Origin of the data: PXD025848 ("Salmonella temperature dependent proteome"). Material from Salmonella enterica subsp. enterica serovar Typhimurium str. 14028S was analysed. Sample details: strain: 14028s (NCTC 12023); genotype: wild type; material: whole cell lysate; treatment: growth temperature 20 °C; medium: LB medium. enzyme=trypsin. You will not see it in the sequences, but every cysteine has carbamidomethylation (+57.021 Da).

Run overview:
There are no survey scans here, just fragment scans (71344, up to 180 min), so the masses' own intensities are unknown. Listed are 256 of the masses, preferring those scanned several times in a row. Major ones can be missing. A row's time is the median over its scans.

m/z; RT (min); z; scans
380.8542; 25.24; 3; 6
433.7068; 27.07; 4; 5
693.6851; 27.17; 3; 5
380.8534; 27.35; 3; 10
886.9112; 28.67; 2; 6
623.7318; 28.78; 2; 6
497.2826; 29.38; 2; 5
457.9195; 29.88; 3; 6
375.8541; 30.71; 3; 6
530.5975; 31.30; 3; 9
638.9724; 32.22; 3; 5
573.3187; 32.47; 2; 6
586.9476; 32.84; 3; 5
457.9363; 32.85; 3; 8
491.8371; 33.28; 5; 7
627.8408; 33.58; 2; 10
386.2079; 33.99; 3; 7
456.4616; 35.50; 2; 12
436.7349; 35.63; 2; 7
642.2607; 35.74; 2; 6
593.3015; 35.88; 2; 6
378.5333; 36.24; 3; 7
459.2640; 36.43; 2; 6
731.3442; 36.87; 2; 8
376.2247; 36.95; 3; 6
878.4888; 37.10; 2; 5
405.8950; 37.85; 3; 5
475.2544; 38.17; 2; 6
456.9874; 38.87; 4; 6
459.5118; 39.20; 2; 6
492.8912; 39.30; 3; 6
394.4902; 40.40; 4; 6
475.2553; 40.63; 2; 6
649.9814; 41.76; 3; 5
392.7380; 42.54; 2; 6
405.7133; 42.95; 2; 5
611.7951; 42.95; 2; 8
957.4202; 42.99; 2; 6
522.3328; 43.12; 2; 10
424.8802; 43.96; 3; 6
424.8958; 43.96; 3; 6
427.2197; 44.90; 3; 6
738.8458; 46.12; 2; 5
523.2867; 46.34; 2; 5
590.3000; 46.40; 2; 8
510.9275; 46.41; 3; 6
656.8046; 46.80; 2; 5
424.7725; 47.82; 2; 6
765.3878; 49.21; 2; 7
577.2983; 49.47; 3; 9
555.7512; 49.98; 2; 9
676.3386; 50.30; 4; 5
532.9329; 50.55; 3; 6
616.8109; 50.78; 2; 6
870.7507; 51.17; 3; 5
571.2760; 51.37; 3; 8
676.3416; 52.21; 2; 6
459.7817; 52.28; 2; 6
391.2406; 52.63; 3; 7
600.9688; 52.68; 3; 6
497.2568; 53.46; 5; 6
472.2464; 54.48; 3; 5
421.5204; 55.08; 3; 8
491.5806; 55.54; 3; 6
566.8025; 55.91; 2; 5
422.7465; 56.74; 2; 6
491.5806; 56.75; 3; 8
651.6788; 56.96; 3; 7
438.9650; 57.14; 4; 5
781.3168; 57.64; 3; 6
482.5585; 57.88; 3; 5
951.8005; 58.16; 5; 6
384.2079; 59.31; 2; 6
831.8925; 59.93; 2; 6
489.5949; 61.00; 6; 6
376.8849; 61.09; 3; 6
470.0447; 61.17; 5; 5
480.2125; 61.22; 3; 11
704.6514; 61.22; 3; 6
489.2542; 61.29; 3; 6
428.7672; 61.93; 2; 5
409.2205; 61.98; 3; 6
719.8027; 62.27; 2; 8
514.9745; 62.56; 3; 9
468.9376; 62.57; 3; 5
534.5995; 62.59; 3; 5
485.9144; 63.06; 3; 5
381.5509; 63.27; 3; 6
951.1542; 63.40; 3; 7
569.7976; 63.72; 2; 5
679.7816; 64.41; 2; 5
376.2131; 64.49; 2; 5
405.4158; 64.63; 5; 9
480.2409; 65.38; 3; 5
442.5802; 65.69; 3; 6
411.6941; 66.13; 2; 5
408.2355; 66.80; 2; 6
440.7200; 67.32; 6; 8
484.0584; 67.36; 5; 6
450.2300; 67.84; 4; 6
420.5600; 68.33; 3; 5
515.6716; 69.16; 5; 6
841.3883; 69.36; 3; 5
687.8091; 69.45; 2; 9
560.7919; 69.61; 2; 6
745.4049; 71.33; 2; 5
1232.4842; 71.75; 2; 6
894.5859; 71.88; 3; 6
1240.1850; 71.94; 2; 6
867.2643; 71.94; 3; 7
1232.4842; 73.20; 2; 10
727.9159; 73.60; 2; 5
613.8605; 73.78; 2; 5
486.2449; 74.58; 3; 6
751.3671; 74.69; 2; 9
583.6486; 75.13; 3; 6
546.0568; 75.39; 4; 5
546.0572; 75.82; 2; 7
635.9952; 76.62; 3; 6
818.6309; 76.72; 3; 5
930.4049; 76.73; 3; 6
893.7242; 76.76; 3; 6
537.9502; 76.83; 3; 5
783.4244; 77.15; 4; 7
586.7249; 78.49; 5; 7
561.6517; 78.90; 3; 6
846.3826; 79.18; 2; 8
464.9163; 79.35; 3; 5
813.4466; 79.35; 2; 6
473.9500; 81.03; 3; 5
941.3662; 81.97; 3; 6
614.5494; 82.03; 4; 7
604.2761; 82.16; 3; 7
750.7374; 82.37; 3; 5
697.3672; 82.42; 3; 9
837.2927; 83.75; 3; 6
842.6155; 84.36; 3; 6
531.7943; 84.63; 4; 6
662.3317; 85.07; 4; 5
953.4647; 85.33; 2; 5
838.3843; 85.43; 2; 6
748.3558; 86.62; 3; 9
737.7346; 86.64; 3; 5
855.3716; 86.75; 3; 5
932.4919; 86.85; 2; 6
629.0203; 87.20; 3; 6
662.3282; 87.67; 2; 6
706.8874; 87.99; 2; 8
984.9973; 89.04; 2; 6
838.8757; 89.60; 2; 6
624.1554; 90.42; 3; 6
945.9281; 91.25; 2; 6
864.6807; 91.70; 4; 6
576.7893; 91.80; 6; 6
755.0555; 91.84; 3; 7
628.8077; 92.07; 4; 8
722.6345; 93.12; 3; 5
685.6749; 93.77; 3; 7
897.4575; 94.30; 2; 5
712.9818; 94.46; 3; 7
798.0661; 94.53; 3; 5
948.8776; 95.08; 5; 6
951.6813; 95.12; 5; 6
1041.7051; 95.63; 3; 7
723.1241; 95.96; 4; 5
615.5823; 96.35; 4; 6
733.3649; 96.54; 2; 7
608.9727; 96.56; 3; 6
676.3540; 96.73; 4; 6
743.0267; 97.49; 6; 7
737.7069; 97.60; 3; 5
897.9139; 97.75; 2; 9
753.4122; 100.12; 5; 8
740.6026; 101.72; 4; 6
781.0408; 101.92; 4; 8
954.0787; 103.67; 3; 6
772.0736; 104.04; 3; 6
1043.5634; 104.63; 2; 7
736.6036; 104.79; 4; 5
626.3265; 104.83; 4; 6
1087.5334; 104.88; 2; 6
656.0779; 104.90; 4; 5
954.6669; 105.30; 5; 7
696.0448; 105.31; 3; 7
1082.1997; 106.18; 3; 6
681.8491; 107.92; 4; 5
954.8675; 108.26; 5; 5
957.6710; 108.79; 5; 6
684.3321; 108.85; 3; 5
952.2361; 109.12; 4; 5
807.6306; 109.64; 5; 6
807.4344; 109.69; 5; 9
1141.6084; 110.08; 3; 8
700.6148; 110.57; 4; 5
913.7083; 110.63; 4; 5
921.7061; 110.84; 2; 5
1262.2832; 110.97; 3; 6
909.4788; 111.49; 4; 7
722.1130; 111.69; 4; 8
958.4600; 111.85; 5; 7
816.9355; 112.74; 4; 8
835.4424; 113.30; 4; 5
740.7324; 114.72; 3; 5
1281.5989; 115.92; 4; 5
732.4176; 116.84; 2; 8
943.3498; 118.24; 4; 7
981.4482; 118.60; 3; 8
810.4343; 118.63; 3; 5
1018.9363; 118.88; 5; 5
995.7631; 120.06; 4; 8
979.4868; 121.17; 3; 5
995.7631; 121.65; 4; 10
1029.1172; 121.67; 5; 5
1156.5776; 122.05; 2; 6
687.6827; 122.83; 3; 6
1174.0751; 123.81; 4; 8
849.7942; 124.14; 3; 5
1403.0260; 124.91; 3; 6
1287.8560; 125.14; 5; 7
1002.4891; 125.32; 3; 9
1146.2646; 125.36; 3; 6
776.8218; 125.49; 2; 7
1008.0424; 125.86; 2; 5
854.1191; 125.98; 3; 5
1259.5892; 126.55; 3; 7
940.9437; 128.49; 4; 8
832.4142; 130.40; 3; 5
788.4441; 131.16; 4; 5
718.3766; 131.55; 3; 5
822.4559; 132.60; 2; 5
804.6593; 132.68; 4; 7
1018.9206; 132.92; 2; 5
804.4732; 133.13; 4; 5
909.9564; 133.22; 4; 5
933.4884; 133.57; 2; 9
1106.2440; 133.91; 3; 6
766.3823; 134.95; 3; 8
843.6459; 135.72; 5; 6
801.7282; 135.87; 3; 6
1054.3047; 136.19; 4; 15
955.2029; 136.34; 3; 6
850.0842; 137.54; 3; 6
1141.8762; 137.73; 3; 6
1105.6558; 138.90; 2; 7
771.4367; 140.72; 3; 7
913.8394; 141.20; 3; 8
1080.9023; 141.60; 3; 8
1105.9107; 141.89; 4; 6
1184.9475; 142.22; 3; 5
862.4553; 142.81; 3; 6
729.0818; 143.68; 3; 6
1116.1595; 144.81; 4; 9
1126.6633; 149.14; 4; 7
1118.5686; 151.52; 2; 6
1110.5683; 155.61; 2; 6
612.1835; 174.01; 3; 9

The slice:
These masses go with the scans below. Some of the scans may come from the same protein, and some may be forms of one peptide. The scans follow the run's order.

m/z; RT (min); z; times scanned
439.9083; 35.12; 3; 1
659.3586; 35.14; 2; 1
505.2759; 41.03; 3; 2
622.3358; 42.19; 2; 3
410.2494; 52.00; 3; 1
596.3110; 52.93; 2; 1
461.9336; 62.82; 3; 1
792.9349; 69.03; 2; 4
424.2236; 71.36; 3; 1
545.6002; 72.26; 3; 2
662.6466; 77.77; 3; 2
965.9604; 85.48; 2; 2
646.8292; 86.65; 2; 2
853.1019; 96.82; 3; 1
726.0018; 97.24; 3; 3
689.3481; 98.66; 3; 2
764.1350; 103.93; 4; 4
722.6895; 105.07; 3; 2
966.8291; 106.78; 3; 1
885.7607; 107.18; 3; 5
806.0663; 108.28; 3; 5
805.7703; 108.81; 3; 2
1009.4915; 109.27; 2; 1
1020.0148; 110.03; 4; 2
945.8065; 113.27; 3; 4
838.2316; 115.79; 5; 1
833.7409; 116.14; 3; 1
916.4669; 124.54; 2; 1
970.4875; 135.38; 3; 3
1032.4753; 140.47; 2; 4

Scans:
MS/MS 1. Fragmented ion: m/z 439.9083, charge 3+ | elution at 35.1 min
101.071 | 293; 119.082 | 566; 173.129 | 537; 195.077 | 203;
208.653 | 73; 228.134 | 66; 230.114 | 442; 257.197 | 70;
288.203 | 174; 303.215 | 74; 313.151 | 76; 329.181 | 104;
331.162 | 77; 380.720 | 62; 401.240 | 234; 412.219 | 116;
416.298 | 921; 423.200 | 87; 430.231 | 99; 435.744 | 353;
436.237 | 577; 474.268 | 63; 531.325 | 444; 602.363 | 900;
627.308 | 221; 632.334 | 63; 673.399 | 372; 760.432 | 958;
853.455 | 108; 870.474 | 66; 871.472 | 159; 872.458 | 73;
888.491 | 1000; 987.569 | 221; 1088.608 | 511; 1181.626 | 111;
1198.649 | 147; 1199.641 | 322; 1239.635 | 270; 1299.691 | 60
Top candidate: TQTVQSAADIRK - 0.99
Peak labels: [(101.071, "Imm-Q"), (208.653, "y3++"), (228.134, "int VQ"), (230.114, "b2"), (303.215, "y2"), (313.151, "b3-H2O"), (329.181, "int QTV"), (331.162, "b3"), (380.720, "y7++"), (412.219, "b4-H2O"), (416.298, "y3"), (430.231, "b4"), (435.744, "y8-H2O++"), (436.237, "y8-NH3++"), (531.325, "y4"), (602.363, "y5"), (627.308, "b6-H2O"), (673.399, "y6"), (760.432, "y7"), (870.474, "y8-H2O"), (871.472, "y8-NH3"), (888.491, "y8"), (1088.608, "y10"), (1198.649, "y11-H2O"), (1199.641, "y11-NH3")]

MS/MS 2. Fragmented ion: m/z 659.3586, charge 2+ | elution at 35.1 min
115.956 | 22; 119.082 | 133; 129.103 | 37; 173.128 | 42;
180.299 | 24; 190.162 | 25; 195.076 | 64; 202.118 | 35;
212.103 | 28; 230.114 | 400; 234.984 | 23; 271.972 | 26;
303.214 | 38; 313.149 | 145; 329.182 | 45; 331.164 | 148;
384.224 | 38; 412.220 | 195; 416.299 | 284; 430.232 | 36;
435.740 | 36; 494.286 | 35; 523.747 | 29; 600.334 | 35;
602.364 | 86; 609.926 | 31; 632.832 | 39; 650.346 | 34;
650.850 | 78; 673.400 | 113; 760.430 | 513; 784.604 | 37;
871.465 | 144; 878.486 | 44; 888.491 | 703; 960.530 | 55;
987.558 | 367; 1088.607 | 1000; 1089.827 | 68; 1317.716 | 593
The same neutral mass as scan 1, in a different charge state and at about the same time. The peaks in common include that scan's b4, y2, y3, y5, y6, y7, y8 and y10.
Top candidate: TQTVQSAADIRK - 0.99
Peak labels: [(129.103, "y1-H2O"), (202.118, "a2"), (212.103, "b2-H2O"), (230.114, "b2"), (303.214, "y2"), (313.149, "b3-H2O"), (329.182, "int QTV"), (331.164, "b3"), (412.220, "b4-H2O"), (416.299, "y3"), (430.232, "b4"), (435.740, "y8-H2O++"), (494.286, "y9++"), (602.364, "y5"), (650.850, "prec-NH3++"), (673.400, "y6"), (760.430, "y7"), (871.465, "y8-NH3"), (888.491, "y8"), (987.558, "y9"), (1088.607, "y10"), (1317.716, "prec")]

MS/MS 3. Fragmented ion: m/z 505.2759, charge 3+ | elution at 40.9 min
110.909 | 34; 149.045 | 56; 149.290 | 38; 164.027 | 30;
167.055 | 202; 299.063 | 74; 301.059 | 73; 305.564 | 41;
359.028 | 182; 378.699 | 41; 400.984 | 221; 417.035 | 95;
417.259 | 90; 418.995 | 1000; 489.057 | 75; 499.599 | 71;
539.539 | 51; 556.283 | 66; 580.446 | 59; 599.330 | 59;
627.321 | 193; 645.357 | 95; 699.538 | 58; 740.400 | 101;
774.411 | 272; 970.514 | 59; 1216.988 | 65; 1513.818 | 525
Top candidate: ARAEQALEEVKNR - 0.90
Peak labels: [(378.699, "y6-H2O++"), (417.259, "y3"), (499.599, "prec-NH3+++"), (556.283, "b5"), (599.330, "a6"), (627.321, "b6"), (645.357, "y5"), (740.400, "b7"), (774.411, "y6")]

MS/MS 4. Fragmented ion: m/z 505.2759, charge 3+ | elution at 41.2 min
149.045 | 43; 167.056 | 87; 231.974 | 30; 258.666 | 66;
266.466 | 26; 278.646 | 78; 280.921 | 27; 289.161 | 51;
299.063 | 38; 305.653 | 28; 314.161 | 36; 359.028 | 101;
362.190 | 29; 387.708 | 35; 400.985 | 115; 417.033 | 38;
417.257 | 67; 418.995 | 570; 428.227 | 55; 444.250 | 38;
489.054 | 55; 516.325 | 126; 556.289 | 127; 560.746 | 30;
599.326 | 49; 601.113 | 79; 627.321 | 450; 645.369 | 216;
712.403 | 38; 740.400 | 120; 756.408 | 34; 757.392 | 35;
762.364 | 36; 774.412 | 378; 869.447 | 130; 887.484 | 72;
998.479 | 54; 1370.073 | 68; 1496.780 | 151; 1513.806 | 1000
The same precursor as scan 3 and at about the same time. Recurring here: scan 3's b5, b6, b7, y3, y5 and y6.
Top candidate: ARAEQALEEVKNR - 0.99
Peak labels: [(258.666, "y4++"), (278.646, "b5++"), (289.161, "y2"), (305.653, "b6-NH3++"), (314.161, "b6++"), (362.190, "b7-NH3++"), (387.708, "y6++"), (417.257, "y3"), (428.227, "b4"), (444.250, "y7++"), (516.325, "y4"), (556.289, "b5"), (599.326, "a6"), (627.321, "b6"), (645.369, "y5"), (740.400, "b7"), (774.412, "y6"), (869.447, "b8"), (998.479, "b9"), (1513.806, "prec")]

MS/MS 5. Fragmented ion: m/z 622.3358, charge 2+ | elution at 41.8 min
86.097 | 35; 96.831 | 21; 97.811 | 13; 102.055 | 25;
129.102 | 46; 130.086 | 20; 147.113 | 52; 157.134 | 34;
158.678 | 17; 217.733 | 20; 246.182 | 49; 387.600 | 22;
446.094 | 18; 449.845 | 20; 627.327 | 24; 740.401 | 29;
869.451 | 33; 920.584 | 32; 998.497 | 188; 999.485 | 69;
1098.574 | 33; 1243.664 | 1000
Compared with scan 3, this peptide measures about 270.15 Da lighter. Shared peaks include scan 3's b6 and b7. Shifted by that mass: that scan's y3 to 147.113 (y1 here).
Top candidate: ARAEQALEEVK - 0.99
Peak labels: [(86.097, "Imm-L/I"), (102.055, "Imm-E"), (129.102, "y1-H2O"), (130.086, "y1-NH3"), (147.113, "y1"), (246.182, "y2"), (627.327, "b6"), (740.401, "b7"), (869.451, "b8"), (998.497, "b9"), (999.485, "y9-NH3"), (1243.664, "prec")]

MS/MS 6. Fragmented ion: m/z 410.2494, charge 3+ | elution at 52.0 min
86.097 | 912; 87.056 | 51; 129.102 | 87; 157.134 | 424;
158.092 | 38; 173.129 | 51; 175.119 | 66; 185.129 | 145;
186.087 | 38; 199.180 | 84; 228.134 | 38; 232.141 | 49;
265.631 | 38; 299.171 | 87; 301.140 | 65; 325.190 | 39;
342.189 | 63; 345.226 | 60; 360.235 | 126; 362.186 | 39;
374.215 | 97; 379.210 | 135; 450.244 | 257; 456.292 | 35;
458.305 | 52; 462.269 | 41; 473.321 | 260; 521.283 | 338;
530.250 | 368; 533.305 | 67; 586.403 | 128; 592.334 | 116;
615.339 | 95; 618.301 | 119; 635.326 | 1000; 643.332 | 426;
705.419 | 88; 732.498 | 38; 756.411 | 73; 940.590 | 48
Top candidate: RAGGMGLILGRK - 0.90
Peak labels: [(86.097, "Imm-L/I"), (129.102, "y1-H2O"), (186.087, "int AGG"), (265.631, "b6++"), (342.189, "b4"), (360.235, "y3"), (456.292, "y4-NH3"), (473.321, "y4"), (530.250, "b6"), (533.305, "b11-NH3++"), (586.403, "y5"), (615.339, "a7"), (643.332, "b7"), (756.411, "b8")]

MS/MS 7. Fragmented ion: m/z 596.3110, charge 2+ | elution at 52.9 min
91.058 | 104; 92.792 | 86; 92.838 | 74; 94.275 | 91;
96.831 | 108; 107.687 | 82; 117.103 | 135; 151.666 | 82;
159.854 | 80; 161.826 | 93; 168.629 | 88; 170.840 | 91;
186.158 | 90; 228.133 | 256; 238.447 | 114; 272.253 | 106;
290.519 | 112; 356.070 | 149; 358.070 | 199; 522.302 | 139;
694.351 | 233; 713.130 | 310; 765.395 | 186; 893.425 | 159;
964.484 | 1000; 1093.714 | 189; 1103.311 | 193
Top candidate: VQAQAGDLAYR - 0.90
Peak labels: [(228.133, "b2"), (522.302, "y4"), (694.351, "y6"), (765.395, "y7"), (964.484, "y9")]

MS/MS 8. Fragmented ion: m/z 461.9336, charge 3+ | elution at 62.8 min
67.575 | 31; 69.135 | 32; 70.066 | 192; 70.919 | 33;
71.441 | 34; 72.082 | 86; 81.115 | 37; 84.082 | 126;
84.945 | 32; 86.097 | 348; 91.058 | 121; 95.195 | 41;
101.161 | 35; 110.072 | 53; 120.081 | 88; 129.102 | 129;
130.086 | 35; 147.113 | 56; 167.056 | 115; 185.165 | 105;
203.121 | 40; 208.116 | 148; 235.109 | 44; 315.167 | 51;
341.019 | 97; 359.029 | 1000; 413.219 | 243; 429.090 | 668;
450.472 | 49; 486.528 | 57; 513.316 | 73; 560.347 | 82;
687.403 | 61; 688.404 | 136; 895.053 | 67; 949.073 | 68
Top candidate: unknown

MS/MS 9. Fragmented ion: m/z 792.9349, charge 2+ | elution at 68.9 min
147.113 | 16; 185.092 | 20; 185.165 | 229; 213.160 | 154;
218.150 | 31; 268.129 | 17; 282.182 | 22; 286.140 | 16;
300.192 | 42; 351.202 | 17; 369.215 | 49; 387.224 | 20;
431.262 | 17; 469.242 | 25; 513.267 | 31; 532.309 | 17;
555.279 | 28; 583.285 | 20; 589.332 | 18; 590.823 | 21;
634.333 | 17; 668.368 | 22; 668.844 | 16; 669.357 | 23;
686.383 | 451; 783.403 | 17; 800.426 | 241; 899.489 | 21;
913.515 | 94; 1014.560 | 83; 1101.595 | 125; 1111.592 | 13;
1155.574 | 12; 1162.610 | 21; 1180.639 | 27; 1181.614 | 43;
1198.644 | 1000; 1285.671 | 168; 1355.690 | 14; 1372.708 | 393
Top candidate: LVSSPSTLNPGTNVAK - 0.99
Peak labels: [(147.113, "y1"), (185.092, "int SP"), (185.165, "a2"), (213.160, "b2"), (218.150, "y2"), (268.129, "int PST-H2O"), (282.182, "b3-H2O"), (286.140, "int PST"), (300.192, "b3"), (369.215, "b4-H2O"), (387.224, "b4"), (431.262, "y4"), (469.242, "int PGTNV"), (513.267, "int PSTLN"), (532.309, "y5"), (589.332, "y6"), (590.823, "y12-H2O++"), (634.333, "y13-H2O++"), (668.368, "y7-H2O"), (669.357, "y7-NH3"), (686.383, "y7"), (783.403, "y8-NH3"), (800.426, "y8"), (899.489, "b9"), (913.515, "y9"), (1014.560, "y10"), (1101.595, "y11"), (1180.639, "y12-H2O"), (1181.614, "y12-NH3"), (1198.644, "y12"), (1285.671, "y13"), (1355.690, "y14-NH3"), (1372.708, "y14")]

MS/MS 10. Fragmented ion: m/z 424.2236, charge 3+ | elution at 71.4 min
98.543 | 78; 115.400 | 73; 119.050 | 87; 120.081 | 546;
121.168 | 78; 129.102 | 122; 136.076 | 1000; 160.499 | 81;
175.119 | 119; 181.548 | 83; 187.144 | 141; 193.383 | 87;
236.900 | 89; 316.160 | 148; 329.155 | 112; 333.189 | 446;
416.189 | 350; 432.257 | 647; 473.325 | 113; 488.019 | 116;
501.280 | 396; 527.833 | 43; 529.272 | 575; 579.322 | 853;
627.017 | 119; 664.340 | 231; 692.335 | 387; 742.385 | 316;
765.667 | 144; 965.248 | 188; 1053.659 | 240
Top candidate: RGDSIYFVTGR - 0.99
Peak labels: [(120.081, "Imm-F"), (136.076, "Imm-Y"), (175.119, "y1"), (316.160, "y3-NH3"), (329.155, "b3"), (333.189, "y3"), (416.189, "b4"), (432.257, "y4"), (501.280, "a5"), (529.272, "b5"), (579.322, "y5"), (664.340, "a6"), (692.335, "b6"), (742.385, "y6")]

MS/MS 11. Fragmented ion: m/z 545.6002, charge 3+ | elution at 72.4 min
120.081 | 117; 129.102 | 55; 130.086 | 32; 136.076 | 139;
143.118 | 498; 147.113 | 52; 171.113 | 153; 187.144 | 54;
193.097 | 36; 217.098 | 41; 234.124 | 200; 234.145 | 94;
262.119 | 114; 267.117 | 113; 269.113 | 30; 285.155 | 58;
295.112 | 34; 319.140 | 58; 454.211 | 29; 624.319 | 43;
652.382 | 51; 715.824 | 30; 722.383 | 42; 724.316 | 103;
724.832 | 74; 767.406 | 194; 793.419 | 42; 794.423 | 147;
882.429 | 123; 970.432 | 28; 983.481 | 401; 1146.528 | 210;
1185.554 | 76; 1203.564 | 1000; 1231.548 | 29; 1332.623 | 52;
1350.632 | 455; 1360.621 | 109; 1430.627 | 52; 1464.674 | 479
Top candidate: AVNFGYTDDRVYSK - 0.99
Peak labels: [(120.081, "Imm-F"), (129.102, "y1-H2O"), (130.086, "y1-NH3"), (136.076, "Imm-Y"), (143.118, "a2"), (147.113, "y1"), (171.113, "b2"), (234.124, "int NF-CO"), (234.145, "y2"), (262.119, "int NF"), (285.155, "b3"), (319.140, "int NFG"), (652.382, "y5"), (767.406, "y6"), (882.429, "y7"), (983.481, "y8"), (1185.554, "y10-H2O"), (1203.564, "y10"), (1332.623, "y11-H2O"), (1350.632, "y11"), (1464.674, "y12")]

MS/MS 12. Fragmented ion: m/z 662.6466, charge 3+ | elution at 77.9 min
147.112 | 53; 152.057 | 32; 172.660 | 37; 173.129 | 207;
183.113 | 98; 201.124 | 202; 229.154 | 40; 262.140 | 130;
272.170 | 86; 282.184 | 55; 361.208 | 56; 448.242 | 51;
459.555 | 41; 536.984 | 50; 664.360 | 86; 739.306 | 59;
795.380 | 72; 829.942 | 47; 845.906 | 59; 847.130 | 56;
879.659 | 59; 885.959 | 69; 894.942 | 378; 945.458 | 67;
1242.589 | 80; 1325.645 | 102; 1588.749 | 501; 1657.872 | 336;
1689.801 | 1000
Top candidate: no peptide assigned

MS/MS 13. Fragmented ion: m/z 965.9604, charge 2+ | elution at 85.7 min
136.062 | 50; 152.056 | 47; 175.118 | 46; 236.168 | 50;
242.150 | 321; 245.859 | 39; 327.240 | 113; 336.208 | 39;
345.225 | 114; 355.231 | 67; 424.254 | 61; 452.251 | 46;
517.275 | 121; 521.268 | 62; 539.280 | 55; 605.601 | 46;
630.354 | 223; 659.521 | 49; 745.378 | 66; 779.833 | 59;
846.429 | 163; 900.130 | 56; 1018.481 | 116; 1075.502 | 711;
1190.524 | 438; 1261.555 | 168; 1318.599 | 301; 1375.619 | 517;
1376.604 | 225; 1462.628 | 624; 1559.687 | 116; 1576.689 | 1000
Top candidate: AGLINSGGADGGDTDLGDAVR - 0.99
Peak labels: [(175.118, "y1"), (242.150, "b3"), (327.240, "a4"), (345.225, "y3"), (355.231, "b4"), (452.251, "b5-NH3"), (517.275, "y5"), (539.280, "b6-NH3"), (630.354, "y6"), (745.378, "y7"), (779.833, "y17-H2O++"), (846.429, "y8"), (1018.481, "y10"), (1075.502, "y11"), (1190.524, "y12"), (1261.555, "y13"), (1318.599, "y14"), (1375.619, "y15"), (1462.628, "y16"), (1559.687, "y17-NH3"), (1576.689, "y17")]

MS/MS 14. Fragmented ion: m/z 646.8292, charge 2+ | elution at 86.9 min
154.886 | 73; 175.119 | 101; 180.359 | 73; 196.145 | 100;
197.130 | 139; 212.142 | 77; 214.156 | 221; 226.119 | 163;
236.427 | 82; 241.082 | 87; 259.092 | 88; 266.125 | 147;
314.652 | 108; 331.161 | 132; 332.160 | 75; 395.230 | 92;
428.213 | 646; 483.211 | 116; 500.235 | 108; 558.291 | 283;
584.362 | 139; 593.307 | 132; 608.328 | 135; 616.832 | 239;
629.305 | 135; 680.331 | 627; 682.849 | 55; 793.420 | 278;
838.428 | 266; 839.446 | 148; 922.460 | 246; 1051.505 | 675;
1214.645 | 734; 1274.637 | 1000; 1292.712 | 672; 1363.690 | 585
Top candidate: QIEEISAAFER - 0.99
Peak labels: [(175.119, "y1"), (214.156, "a2"), (332.160, "y6-NH3++"), (483.211, "b4-NH3"), (500.235, "b4"), (593.307, "y5"), (680.331, "y6"), (793.420, "y7"), (922.460, "y8"), (1051.505, "y9")]

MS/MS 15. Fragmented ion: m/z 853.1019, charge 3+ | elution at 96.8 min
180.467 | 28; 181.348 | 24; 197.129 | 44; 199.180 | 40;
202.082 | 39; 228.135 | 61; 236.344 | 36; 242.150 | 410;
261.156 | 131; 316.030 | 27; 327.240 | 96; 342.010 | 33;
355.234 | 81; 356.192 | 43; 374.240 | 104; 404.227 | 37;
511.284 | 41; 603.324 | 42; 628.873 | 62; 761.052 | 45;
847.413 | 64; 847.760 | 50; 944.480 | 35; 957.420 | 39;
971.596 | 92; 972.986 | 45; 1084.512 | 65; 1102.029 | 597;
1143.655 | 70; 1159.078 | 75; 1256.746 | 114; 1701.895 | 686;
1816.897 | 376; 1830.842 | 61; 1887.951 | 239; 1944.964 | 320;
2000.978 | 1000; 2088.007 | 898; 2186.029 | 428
Relative to scan 13, the neutral mass is about 626.38 Da heavier. The peaks in common include that scan's b3 and b4. Moved by the same mass: scan 13's y3 to 971.596 (y9 here), y5 to 1143.655 (y11 here), y6 to 1256.746 (y12 here), y11 to 1701.895 (y17 here), y12 to 1816.897 (y18 here).
Top candidate: AGLINSGGADGGDTDLGDAVRTAVINK - 0.90
Peak labels: [(202.082, "int NS"), (228.135, "int IN"), (242.150, "b3"), (261.156, "y2"), (327.240, "a4"), (355.234, "b4"), (374.240, "y3"), (628.873, "y12++"), (847.413, "prec-NH3+++"), (944.480, "y19++"), (971.596, "y9"), (972.986, "y20++"), (1102.029, "y23++"), (1143.655, "y11"), (1256.746, "y12"), (1701.895, "y17"), (1816.897, "y18"), (1887.951, "y19"), (1944.964, "y20"), (2186.029, "y23-NH3")]

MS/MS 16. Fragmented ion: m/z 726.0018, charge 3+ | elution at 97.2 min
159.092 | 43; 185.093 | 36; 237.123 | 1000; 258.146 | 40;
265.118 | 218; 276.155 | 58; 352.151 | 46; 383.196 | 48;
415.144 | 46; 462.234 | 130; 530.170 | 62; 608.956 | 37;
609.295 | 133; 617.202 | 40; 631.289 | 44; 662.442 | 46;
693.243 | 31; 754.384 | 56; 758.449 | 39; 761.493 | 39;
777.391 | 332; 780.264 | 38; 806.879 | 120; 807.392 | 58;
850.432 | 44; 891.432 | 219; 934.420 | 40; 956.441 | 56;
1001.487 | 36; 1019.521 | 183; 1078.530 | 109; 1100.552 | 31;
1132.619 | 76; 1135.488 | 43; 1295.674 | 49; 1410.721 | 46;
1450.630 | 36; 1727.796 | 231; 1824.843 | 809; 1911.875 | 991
Top candidate: TYSPDSDDYLKNPAFWEK - 0.99
Peak labels: [(159.092, "Imm-W"), (185.093, "int SP"), (237.123, "a2"), (258.146, "y2-H2O"), (265.118, "b2"), (276.155, "y2"), (352.151, "b3"), (415.144, "int PDSD"), (462.234, "y3"), (530.170, "int PDSDD"), (608.956, "y15+++"), (609.295, "y4"), (631.289, "int PAFWE"), (777.391, "y6"), (806.879, "y13++"), (891.432, "y7"), (956.441, "y16++"), (1019.521, "y8"), (1132.619, "y9"), (1295.674, "y10"), (1410.721, "y11"), (1727.796, "y14"), (1824.843, "y15"), (1911.875, "y16")]

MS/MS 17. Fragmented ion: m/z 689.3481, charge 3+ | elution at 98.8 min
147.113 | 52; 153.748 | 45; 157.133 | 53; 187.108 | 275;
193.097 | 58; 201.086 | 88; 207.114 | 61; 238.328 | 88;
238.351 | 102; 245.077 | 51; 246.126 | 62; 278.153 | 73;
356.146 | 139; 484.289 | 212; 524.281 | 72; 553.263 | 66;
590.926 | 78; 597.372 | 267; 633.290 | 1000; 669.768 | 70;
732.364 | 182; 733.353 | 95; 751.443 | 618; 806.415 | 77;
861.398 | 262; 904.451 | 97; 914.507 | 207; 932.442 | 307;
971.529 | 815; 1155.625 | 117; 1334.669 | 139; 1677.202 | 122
Top candidate: RLVDLPGYGYAEVPEEMK - 0.99
Peak labels: [(147.113, "y1"), (201.086, "int AE"), (278.153, "y2"), (356.146, "int PEE"), (484.289, "b4"), (597.372, "b5"), (633.290, "y5"), (732.364, "y6"), (751.443, "b7"), (861.398, "y7"), (914.507, "b8"), (932.442, "y8"), (971.529, "b9"), (1334.669, "b12")]

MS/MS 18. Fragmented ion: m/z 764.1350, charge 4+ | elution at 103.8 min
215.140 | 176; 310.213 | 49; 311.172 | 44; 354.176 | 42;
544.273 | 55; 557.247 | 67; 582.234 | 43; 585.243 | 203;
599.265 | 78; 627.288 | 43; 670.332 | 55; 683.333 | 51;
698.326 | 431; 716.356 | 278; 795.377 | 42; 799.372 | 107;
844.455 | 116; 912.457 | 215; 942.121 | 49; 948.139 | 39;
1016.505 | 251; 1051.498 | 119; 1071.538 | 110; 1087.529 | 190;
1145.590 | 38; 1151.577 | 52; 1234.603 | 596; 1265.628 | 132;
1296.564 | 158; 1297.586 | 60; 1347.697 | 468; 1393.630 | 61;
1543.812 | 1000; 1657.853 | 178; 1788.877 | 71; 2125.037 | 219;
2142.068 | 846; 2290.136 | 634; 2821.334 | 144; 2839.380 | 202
Top candidate: TLADNFHIPAANMNPVIFAGDKPEQNTK - 0.90
Peak labels: [(215.140, "b2"), (310.213, "int PVI"), (311.172, "int NPV"), (354.176, "int PAAN"), (544.273, "y10++"), (599.265, "int PAANMN"), (716.356, "y6"), (795.377, "b15-H2O++"), (799.372, "b7"), (844.455, "y7"), (912.457, "b8"), (1016.505, "y9"), (1071.538, "y20++"), (1087.529, "y10"), (1151.577, "b11"), (1234.603, "y11"), (1265.628, "b12"), (1347.697, "y12"), (1543.812, "y14"), (1657.853, "y15"), (1788.877, "y16"), (2125.037, "y20-NH3"), (2142.068, "y20"), (2821.334, "y26-H2O"), (2839.380, "y26")]

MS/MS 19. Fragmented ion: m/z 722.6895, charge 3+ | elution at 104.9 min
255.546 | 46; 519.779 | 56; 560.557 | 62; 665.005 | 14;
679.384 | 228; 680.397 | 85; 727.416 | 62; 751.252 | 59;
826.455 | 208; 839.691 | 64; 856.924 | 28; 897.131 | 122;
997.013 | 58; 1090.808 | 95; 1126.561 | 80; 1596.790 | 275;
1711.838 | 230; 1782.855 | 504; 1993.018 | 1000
Top candidate: no confident match

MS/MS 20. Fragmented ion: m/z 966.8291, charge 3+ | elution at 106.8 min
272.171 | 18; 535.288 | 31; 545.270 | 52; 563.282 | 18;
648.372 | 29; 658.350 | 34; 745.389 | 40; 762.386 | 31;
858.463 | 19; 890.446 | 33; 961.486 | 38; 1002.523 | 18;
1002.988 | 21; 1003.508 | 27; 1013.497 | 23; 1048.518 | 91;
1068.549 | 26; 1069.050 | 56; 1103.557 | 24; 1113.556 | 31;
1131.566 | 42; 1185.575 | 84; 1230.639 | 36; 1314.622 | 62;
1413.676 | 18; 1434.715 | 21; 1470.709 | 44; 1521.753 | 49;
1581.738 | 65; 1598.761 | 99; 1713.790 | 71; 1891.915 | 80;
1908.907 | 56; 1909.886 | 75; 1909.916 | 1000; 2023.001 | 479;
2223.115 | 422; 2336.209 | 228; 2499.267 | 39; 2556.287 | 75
Top candidate: LAGTGYLSILPVDQGVEHSAGASFAANPR - 0.99
Peak labels: [(272.171, "y2"), (535.288, "a6"), (545.270, "b6-H2O"), (563.282, "b6"), (658.350, "b7-H2O"), (745.389, "b8-H2O"), (762.386, "y7"), (890.446, "y9"), (961.486, "y10"), (1002.988, "y20-H2O++"), (1048.518, "y11"), (1068.549, "y21++"), (1069.050, "b22++"), (1103.557, "b23-H2O++"), (1185.575, "y12"), (1314.622, "y13"), (1413.676, "y14"), (1470.709, "y15"), (1581.738, "y16-NH3"), (1598.761, "y16"), (1713.790, "y17"), (1891.915, "y19-H2O"), (1909.916, "y19"), (2023.001, "y20"), (2223.115, "y22"), (2336.209, "y23"), (2499.267, "y24"), (2556.287, "y25")]

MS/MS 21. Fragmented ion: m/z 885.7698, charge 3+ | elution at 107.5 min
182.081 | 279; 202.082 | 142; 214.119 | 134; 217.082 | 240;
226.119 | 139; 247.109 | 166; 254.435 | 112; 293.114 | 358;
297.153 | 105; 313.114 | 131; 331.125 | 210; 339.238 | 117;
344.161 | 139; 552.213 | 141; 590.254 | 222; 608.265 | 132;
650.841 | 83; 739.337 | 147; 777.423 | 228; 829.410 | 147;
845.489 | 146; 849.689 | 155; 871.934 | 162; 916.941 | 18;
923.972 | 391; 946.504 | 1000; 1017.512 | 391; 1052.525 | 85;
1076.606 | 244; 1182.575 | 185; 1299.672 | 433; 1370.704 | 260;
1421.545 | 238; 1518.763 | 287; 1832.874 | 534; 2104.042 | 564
Top candidate: AANSTYKPLPQAGAFGEEVIVNSEY - 0.90
Peak labels: [(182.081, "y1"), (293.114, "y2-H2O"), (297.153, "int PQA"), (313.114, "int NSE-H2O"), (331.125, "int NSE"), (339.238, "int KPL"), (344.161, "b4"), (590.254, "b6-H2O"), (608.265, "b6"), (916.941, "b18++"), (946.504, "b9"), (1299.672, "b13"), (1370.704, "b14"), (1832.874, "b18")]

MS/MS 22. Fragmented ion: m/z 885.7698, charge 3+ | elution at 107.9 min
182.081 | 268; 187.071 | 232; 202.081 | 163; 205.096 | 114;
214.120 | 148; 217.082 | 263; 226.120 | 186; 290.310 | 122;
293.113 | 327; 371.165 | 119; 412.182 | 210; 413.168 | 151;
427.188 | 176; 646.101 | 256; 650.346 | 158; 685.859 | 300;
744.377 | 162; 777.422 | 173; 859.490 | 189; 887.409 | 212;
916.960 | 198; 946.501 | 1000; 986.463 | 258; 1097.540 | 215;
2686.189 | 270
The same precursor as scan 21 and at about the same time. Shared peaks include scan 21's b9, b18++ and y1.
Top candidate: AANSTYKPLPQAGAFGEEVIVNSEY - 0.60
Peak labels: [(182.081, "y1"), (187.071, "int GE"), (202.081, "int NS"), (205.096, "int FG"), (214.120, "int VN"), (217.082, "int SE"), (226.120, "int PQ"), (293.113, "y2-H2O"), (427.188, "b5-H2O"), (650.346, "b13++"), (685.859, "b14++"), (916.960, "b18++"), (946.501, "b9"), (1097.540, "y20-NH3++")]

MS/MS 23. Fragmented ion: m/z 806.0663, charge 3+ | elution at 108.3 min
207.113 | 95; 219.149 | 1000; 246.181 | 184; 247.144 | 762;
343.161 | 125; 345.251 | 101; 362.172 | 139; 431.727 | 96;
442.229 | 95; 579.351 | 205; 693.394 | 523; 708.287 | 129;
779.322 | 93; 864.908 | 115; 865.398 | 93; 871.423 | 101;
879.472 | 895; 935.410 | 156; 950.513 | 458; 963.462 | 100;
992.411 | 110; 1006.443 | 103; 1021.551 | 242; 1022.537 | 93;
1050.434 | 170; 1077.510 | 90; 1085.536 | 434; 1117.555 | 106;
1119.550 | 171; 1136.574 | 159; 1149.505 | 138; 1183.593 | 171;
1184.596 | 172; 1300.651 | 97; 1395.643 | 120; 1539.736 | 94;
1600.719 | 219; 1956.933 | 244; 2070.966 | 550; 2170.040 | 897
Top candidate: VFVDAGVKGEDYDAAWNSFVVK - 0.99
Peak labels: [(219.149, "a2"), (246.181, "y2"), (247.144, "b2"), (343.161, "int VDAG"), (345.251, "y3"), (362.172, "int FVD"), (431.727, "y7-NH3++"), (579.351, "y5"), (693.394, "y6"), (864.908, "y15++"), (879.472, "y7"), (950.513, "y8"), (1021.551, "y9"), (1077.510, "b20-NH3++"), (1085.536, "y20++"), (1117.555, "b11"), (1119.550, "y10-NH3"), (1136.574, "y10"), (1395.643, "b13"), (1600.719, "y14"), (2070.966, "y19"), (2170.040, "y20")]

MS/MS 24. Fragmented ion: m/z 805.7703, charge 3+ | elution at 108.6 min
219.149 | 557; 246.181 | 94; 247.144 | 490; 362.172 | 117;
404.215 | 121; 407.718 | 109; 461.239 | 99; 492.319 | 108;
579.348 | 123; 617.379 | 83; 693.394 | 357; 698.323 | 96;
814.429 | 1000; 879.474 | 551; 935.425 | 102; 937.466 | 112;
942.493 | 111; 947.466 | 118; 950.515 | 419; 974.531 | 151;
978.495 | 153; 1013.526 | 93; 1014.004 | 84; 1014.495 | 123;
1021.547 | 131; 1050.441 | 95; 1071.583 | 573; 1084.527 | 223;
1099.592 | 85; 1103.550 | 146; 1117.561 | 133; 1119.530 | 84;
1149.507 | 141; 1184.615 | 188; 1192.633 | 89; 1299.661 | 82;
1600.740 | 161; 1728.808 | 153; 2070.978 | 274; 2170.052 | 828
Top candidate: FAPGIIHVIDEPLAQPEALEAGK - 0.60
Peak labels: [(404.215, "y4"), (407.718, "y8++"), (814.429, "y8"), (942.493, "y9"), (1013.526, "y10"), (1192.633, "b11")]
Probably mixed in: VFVDAGVKGEDYDAAWNSFVVK, 3+, precursor 806.07. Ions: y2 246.181, b2 247.144, b4 461.239, y4 492.319, y5 579.348, y6 693.394, y7 879.474, y8 950.515, y9 1021.547, y19 2070.978, y20 2170.052

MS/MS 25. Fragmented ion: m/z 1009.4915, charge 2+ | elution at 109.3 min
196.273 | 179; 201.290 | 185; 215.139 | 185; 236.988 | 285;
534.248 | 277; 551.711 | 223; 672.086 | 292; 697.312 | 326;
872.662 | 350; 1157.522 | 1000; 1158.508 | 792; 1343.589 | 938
Top candidate: ITLSFIGEPEYAYSQDGK - 0.90
Peak labels: [(215.139, "b2"), (534.248, "y5"), (697.312, "y6"), (1157.522, "y10"), (1343.589, "y12")]

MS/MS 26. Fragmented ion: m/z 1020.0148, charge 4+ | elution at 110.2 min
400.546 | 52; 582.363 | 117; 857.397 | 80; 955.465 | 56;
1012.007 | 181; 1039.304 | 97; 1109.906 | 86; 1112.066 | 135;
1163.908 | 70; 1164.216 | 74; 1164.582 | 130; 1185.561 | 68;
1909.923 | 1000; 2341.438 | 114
Top candidate: NMQTLYNTGRLAGTGYLSILPVDQGVEHSAGASFAANPR - 0.60
Peak labels: [(857.397, "y17++"), (955.465, "y19++"), (1012.007, "y20++"), (1112.066, "y22++"), (1909.923, "y19")]

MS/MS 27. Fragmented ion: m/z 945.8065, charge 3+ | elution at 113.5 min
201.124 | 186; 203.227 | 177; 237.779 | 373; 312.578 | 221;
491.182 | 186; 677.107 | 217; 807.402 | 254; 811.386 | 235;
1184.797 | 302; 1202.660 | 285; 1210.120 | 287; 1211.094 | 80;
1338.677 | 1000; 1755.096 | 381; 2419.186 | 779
Top candidate: SLSEPGALEAAAETGLPVSLMHMQGNPK - 0.60
Peak labels: [(201.124, "b2"), (811.386, "y7"), (1210.120, "y24++"), (1211.094, "b24++"), (1338.677, "y12"), (2419.186, "y24")]

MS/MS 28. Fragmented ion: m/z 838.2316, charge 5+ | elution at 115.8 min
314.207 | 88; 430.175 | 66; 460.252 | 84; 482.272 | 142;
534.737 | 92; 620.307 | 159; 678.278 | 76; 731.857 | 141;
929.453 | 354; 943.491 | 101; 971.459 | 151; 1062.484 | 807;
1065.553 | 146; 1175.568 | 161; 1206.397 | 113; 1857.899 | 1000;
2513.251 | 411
Top candidate: LFAQGATLDLTHPHVMGILNVTPDSFSDGGAHNTLIEAVK - 0.60
Peak labels: [(460.252, "b4"), (929.453, "y18++"), (943.491, "b18-NH3++"), (971.459, "y19-NH3++"), (1065.553, "b20++"), (1857.899, "y18")]

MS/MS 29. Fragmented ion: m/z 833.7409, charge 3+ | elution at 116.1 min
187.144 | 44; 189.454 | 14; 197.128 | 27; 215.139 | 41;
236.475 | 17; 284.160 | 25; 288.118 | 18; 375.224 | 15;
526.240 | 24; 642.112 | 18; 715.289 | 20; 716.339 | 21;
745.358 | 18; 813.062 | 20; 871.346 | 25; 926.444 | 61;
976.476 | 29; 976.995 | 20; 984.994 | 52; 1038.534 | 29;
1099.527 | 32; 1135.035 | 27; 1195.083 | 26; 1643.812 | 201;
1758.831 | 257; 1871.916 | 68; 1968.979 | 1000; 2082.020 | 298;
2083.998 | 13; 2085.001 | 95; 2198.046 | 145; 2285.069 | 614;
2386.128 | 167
Top candidate: LTSDNPIDLVRYQLANCYMGR - 0.99
Peak labels: [(187.144, "a2"), (197.128, "b2-H2O"), (215.139, "b2"), (284.160, "b3-H2O"), (526.240, "y4"), (716.339, "y11++"), (871.346, "y7"), (976.476, "y16-NH3++"), (984.994, "y16++"), (1099.527, "y18++"), (1643.812, "y13"), (1758.831, "y14"), (1871.916, "y15"), (1968.979, "y16"), (2198.046, "y18"), (2285.069, "y19"), (2386.128, "y20")]

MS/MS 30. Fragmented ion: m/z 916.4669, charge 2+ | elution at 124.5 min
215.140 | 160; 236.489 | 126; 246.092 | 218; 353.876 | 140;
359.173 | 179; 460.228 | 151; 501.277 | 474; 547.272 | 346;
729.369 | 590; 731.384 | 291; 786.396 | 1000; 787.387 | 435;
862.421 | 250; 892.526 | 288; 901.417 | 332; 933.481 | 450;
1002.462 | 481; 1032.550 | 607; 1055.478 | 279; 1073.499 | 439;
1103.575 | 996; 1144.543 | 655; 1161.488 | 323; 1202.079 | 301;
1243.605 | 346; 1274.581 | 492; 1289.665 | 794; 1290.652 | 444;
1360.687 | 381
Top candidate: ELTQAWAVAMALGVEDK - 0.99
Peak labels: [(215.140, "a2"), (547.272, "y5"), (729.369, "b6"), (731.384, "y7"), (786.396, "y15-H2O++"), (862.421, "y8"), (933.481, "y9"), (1032.550, "y10"), (1103.575, "y11"), (1289.665, "y12"), (1360.687, "y13")]
Probably mixed in: NMITGAAQM[+15.9949]DGAILVVAATDGPMPQTR, 3+, precursor 915.79. Ions: b2 246.092, b3 359.173, y4 501.277, y8 901.417, y9 1002.462, y10 1073.499, y11 1144.543, y12 1243.605

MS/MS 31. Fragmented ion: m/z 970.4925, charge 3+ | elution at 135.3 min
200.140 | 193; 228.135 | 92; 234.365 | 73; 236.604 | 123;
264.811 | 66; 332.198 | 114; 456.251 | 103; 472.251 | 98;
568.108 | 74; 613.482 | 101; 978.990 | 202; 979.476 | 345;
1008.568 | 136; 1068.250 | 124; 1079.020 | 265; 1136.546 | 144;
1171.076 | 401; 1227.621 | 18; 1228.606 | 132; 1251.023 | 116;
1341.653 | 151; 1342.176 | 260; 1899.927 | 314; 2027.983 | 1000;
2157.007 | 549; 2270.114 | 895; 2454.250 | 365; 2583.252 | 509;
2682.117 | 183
Top candidate: NIVELAIEAGCNCVASTYGVLASVSRR - 0.90
Peak labels: [(200.140, "a2"), (228.135, "b2"), (456.251, "b4"), (978.990, "y18++"), (1079.020, "y20++"), (1171.076, "y22++"), (1227.621, "y23++"), (1341.653, "y25++"), (1899.927, "y17"), (2027.983, "y19"), (2157.007, "y20"), (2270.114, "y21"), (2454.250, "y23"), (2583.252, "y24")]

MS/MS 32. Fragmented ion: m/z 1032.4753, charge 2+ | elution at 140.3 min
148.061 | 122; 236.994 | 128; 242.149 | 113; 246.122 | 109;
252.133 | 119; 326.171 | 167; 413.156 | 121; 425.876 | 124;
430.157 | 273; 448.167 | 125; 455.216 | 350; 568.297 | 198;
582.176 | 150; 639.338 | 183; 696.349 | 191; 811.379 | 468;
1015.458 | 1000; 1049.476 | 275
Top candidate: LDSWFSELAPVEEIQDGE - 0.60
Peak labels: [(148.061, "y1"), (242.149, "int IQ"), (326.171, "int PVE"), (430.157, "y4-H2O"), (448.167, "y4"), (455.216, "int PVEE"), (568.297, "int PVEEI"), (1015.458, "y9"), (1049.476, "b9")]

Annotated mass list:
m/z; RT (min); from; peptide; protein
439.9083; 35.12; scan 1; TQTVQSAADIRK; dsbA
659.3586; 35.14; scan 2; TQTVQSAADIRK; dsbA
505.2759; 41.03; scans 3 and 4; ARAEQALEEVKNR; elaB
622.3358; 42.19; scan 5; ARAEQALEEVK; elaB
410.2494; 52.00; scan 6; RAGGMGLILGRK; fbaB
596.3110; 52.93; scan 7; VQAQAGDLAYR; pdxA2
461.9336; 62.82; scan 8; unknown; -
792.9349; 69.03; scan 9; LVSSPSTLNPGTNVAK; aphA
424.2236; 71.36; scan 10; RGDSIYFVTGR; aphA
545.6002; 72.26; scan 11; AVNFGYTDDRVYSK; fbaB
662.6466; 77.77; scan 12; unknown; -
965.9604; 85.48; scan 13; AGLINSGGADGGDTDLGDAVR; fbaB
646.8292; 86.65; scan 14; QIEEISAAFER; fbaB
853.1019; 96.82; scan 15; AGLINSGGADGGDTDLGDAVRTAVINK; fbaB
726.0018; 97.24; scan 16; TYSPDSDDYLKNPAFWEK; aphA
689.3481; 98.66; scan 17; RLVDLPGYGYAEVPEEMK; engB
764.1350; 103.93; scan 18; TLADNFHIPAANMNPVIFAGDKPEQNTK; aphA
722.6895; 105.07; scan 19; unknown; -
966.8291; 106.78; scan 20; LAGTGYLSILPVDQGVEHSAGASFAANPR; fbaB
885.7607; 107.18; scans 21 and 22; AANSTYKPLPQAGAFGEEVIVNSEY; aphA
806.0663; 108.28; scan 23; VFVDAGVKGEDYDAAWNSFVVK; dsbA
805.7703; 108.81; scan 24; FAPGIIHVIDEPLAQPEALEAGK (uncertain); pdxA2, if the peptide is right
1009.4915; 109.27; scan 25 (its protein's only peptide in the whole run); ITLSFIGEPEYAYSQDGK; amiB (rests on one peptide)
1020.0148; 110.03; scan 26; NMQTLYNTGRLAGTGYLSILPVDQGVEHSAGASFAANPR (uncertain); fbaB, if the peptide is right
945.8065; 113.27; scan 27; SLSEPGALEAAAETGLPVSLMHMQGNPK (uncertain); folP, if the peptide is right
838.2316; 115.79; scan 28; LFAQGATLDLTHPHVMGILNVTPDSFSDGGAHNTLIEAVK (uncertain); folP, if the peptide is right
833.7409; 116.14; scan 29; LTSDNPIDLVRYQLANCYMGR; fbaB
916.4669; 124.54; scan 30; ELTQAWAVAMALGVEDK; dsbA
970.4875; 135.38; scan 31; NIVELAIEAGCNCVASTYGVLASVSRR; fbaB
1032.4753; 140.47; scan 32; LDSWFSELAPVEEIQDGE (uncertain); engB, if the peptide is right

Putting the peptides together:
- Scans 1, 2, 23 and 30: 3 peptides of Thiol:disulfide interchange protein DsbA (dsbA, P0A2H9). These scans cover residues 89-105 and 117-150 of its 207 residues.
- Scans 3, 4 and 5: 2 peptides of Stress response protein ElaB (elaB, A0A0F6B448). These scans cover residues 43-55 of its 103 residues.
- Scans 6, 11, 13, 14, 15, 20, 29 and 31: 8 peptides of Fructose-bisphosphate aldolase class 1 (fbaB, A0A0F6B3J5). These scans cover residues 62-90, 96-122, 178-188 and 249-322 of its 350 residues. Scan 26 may belong here too.
- Scans 9, 10, 16, 18 and 21: 5 peptides of Class B acid phosphatase (aphA, P58683). These scans cover residues 24-39, 87-104, 129-139, 150-177 and 213-237 of its 237 residues. Scan 22 may belong here too.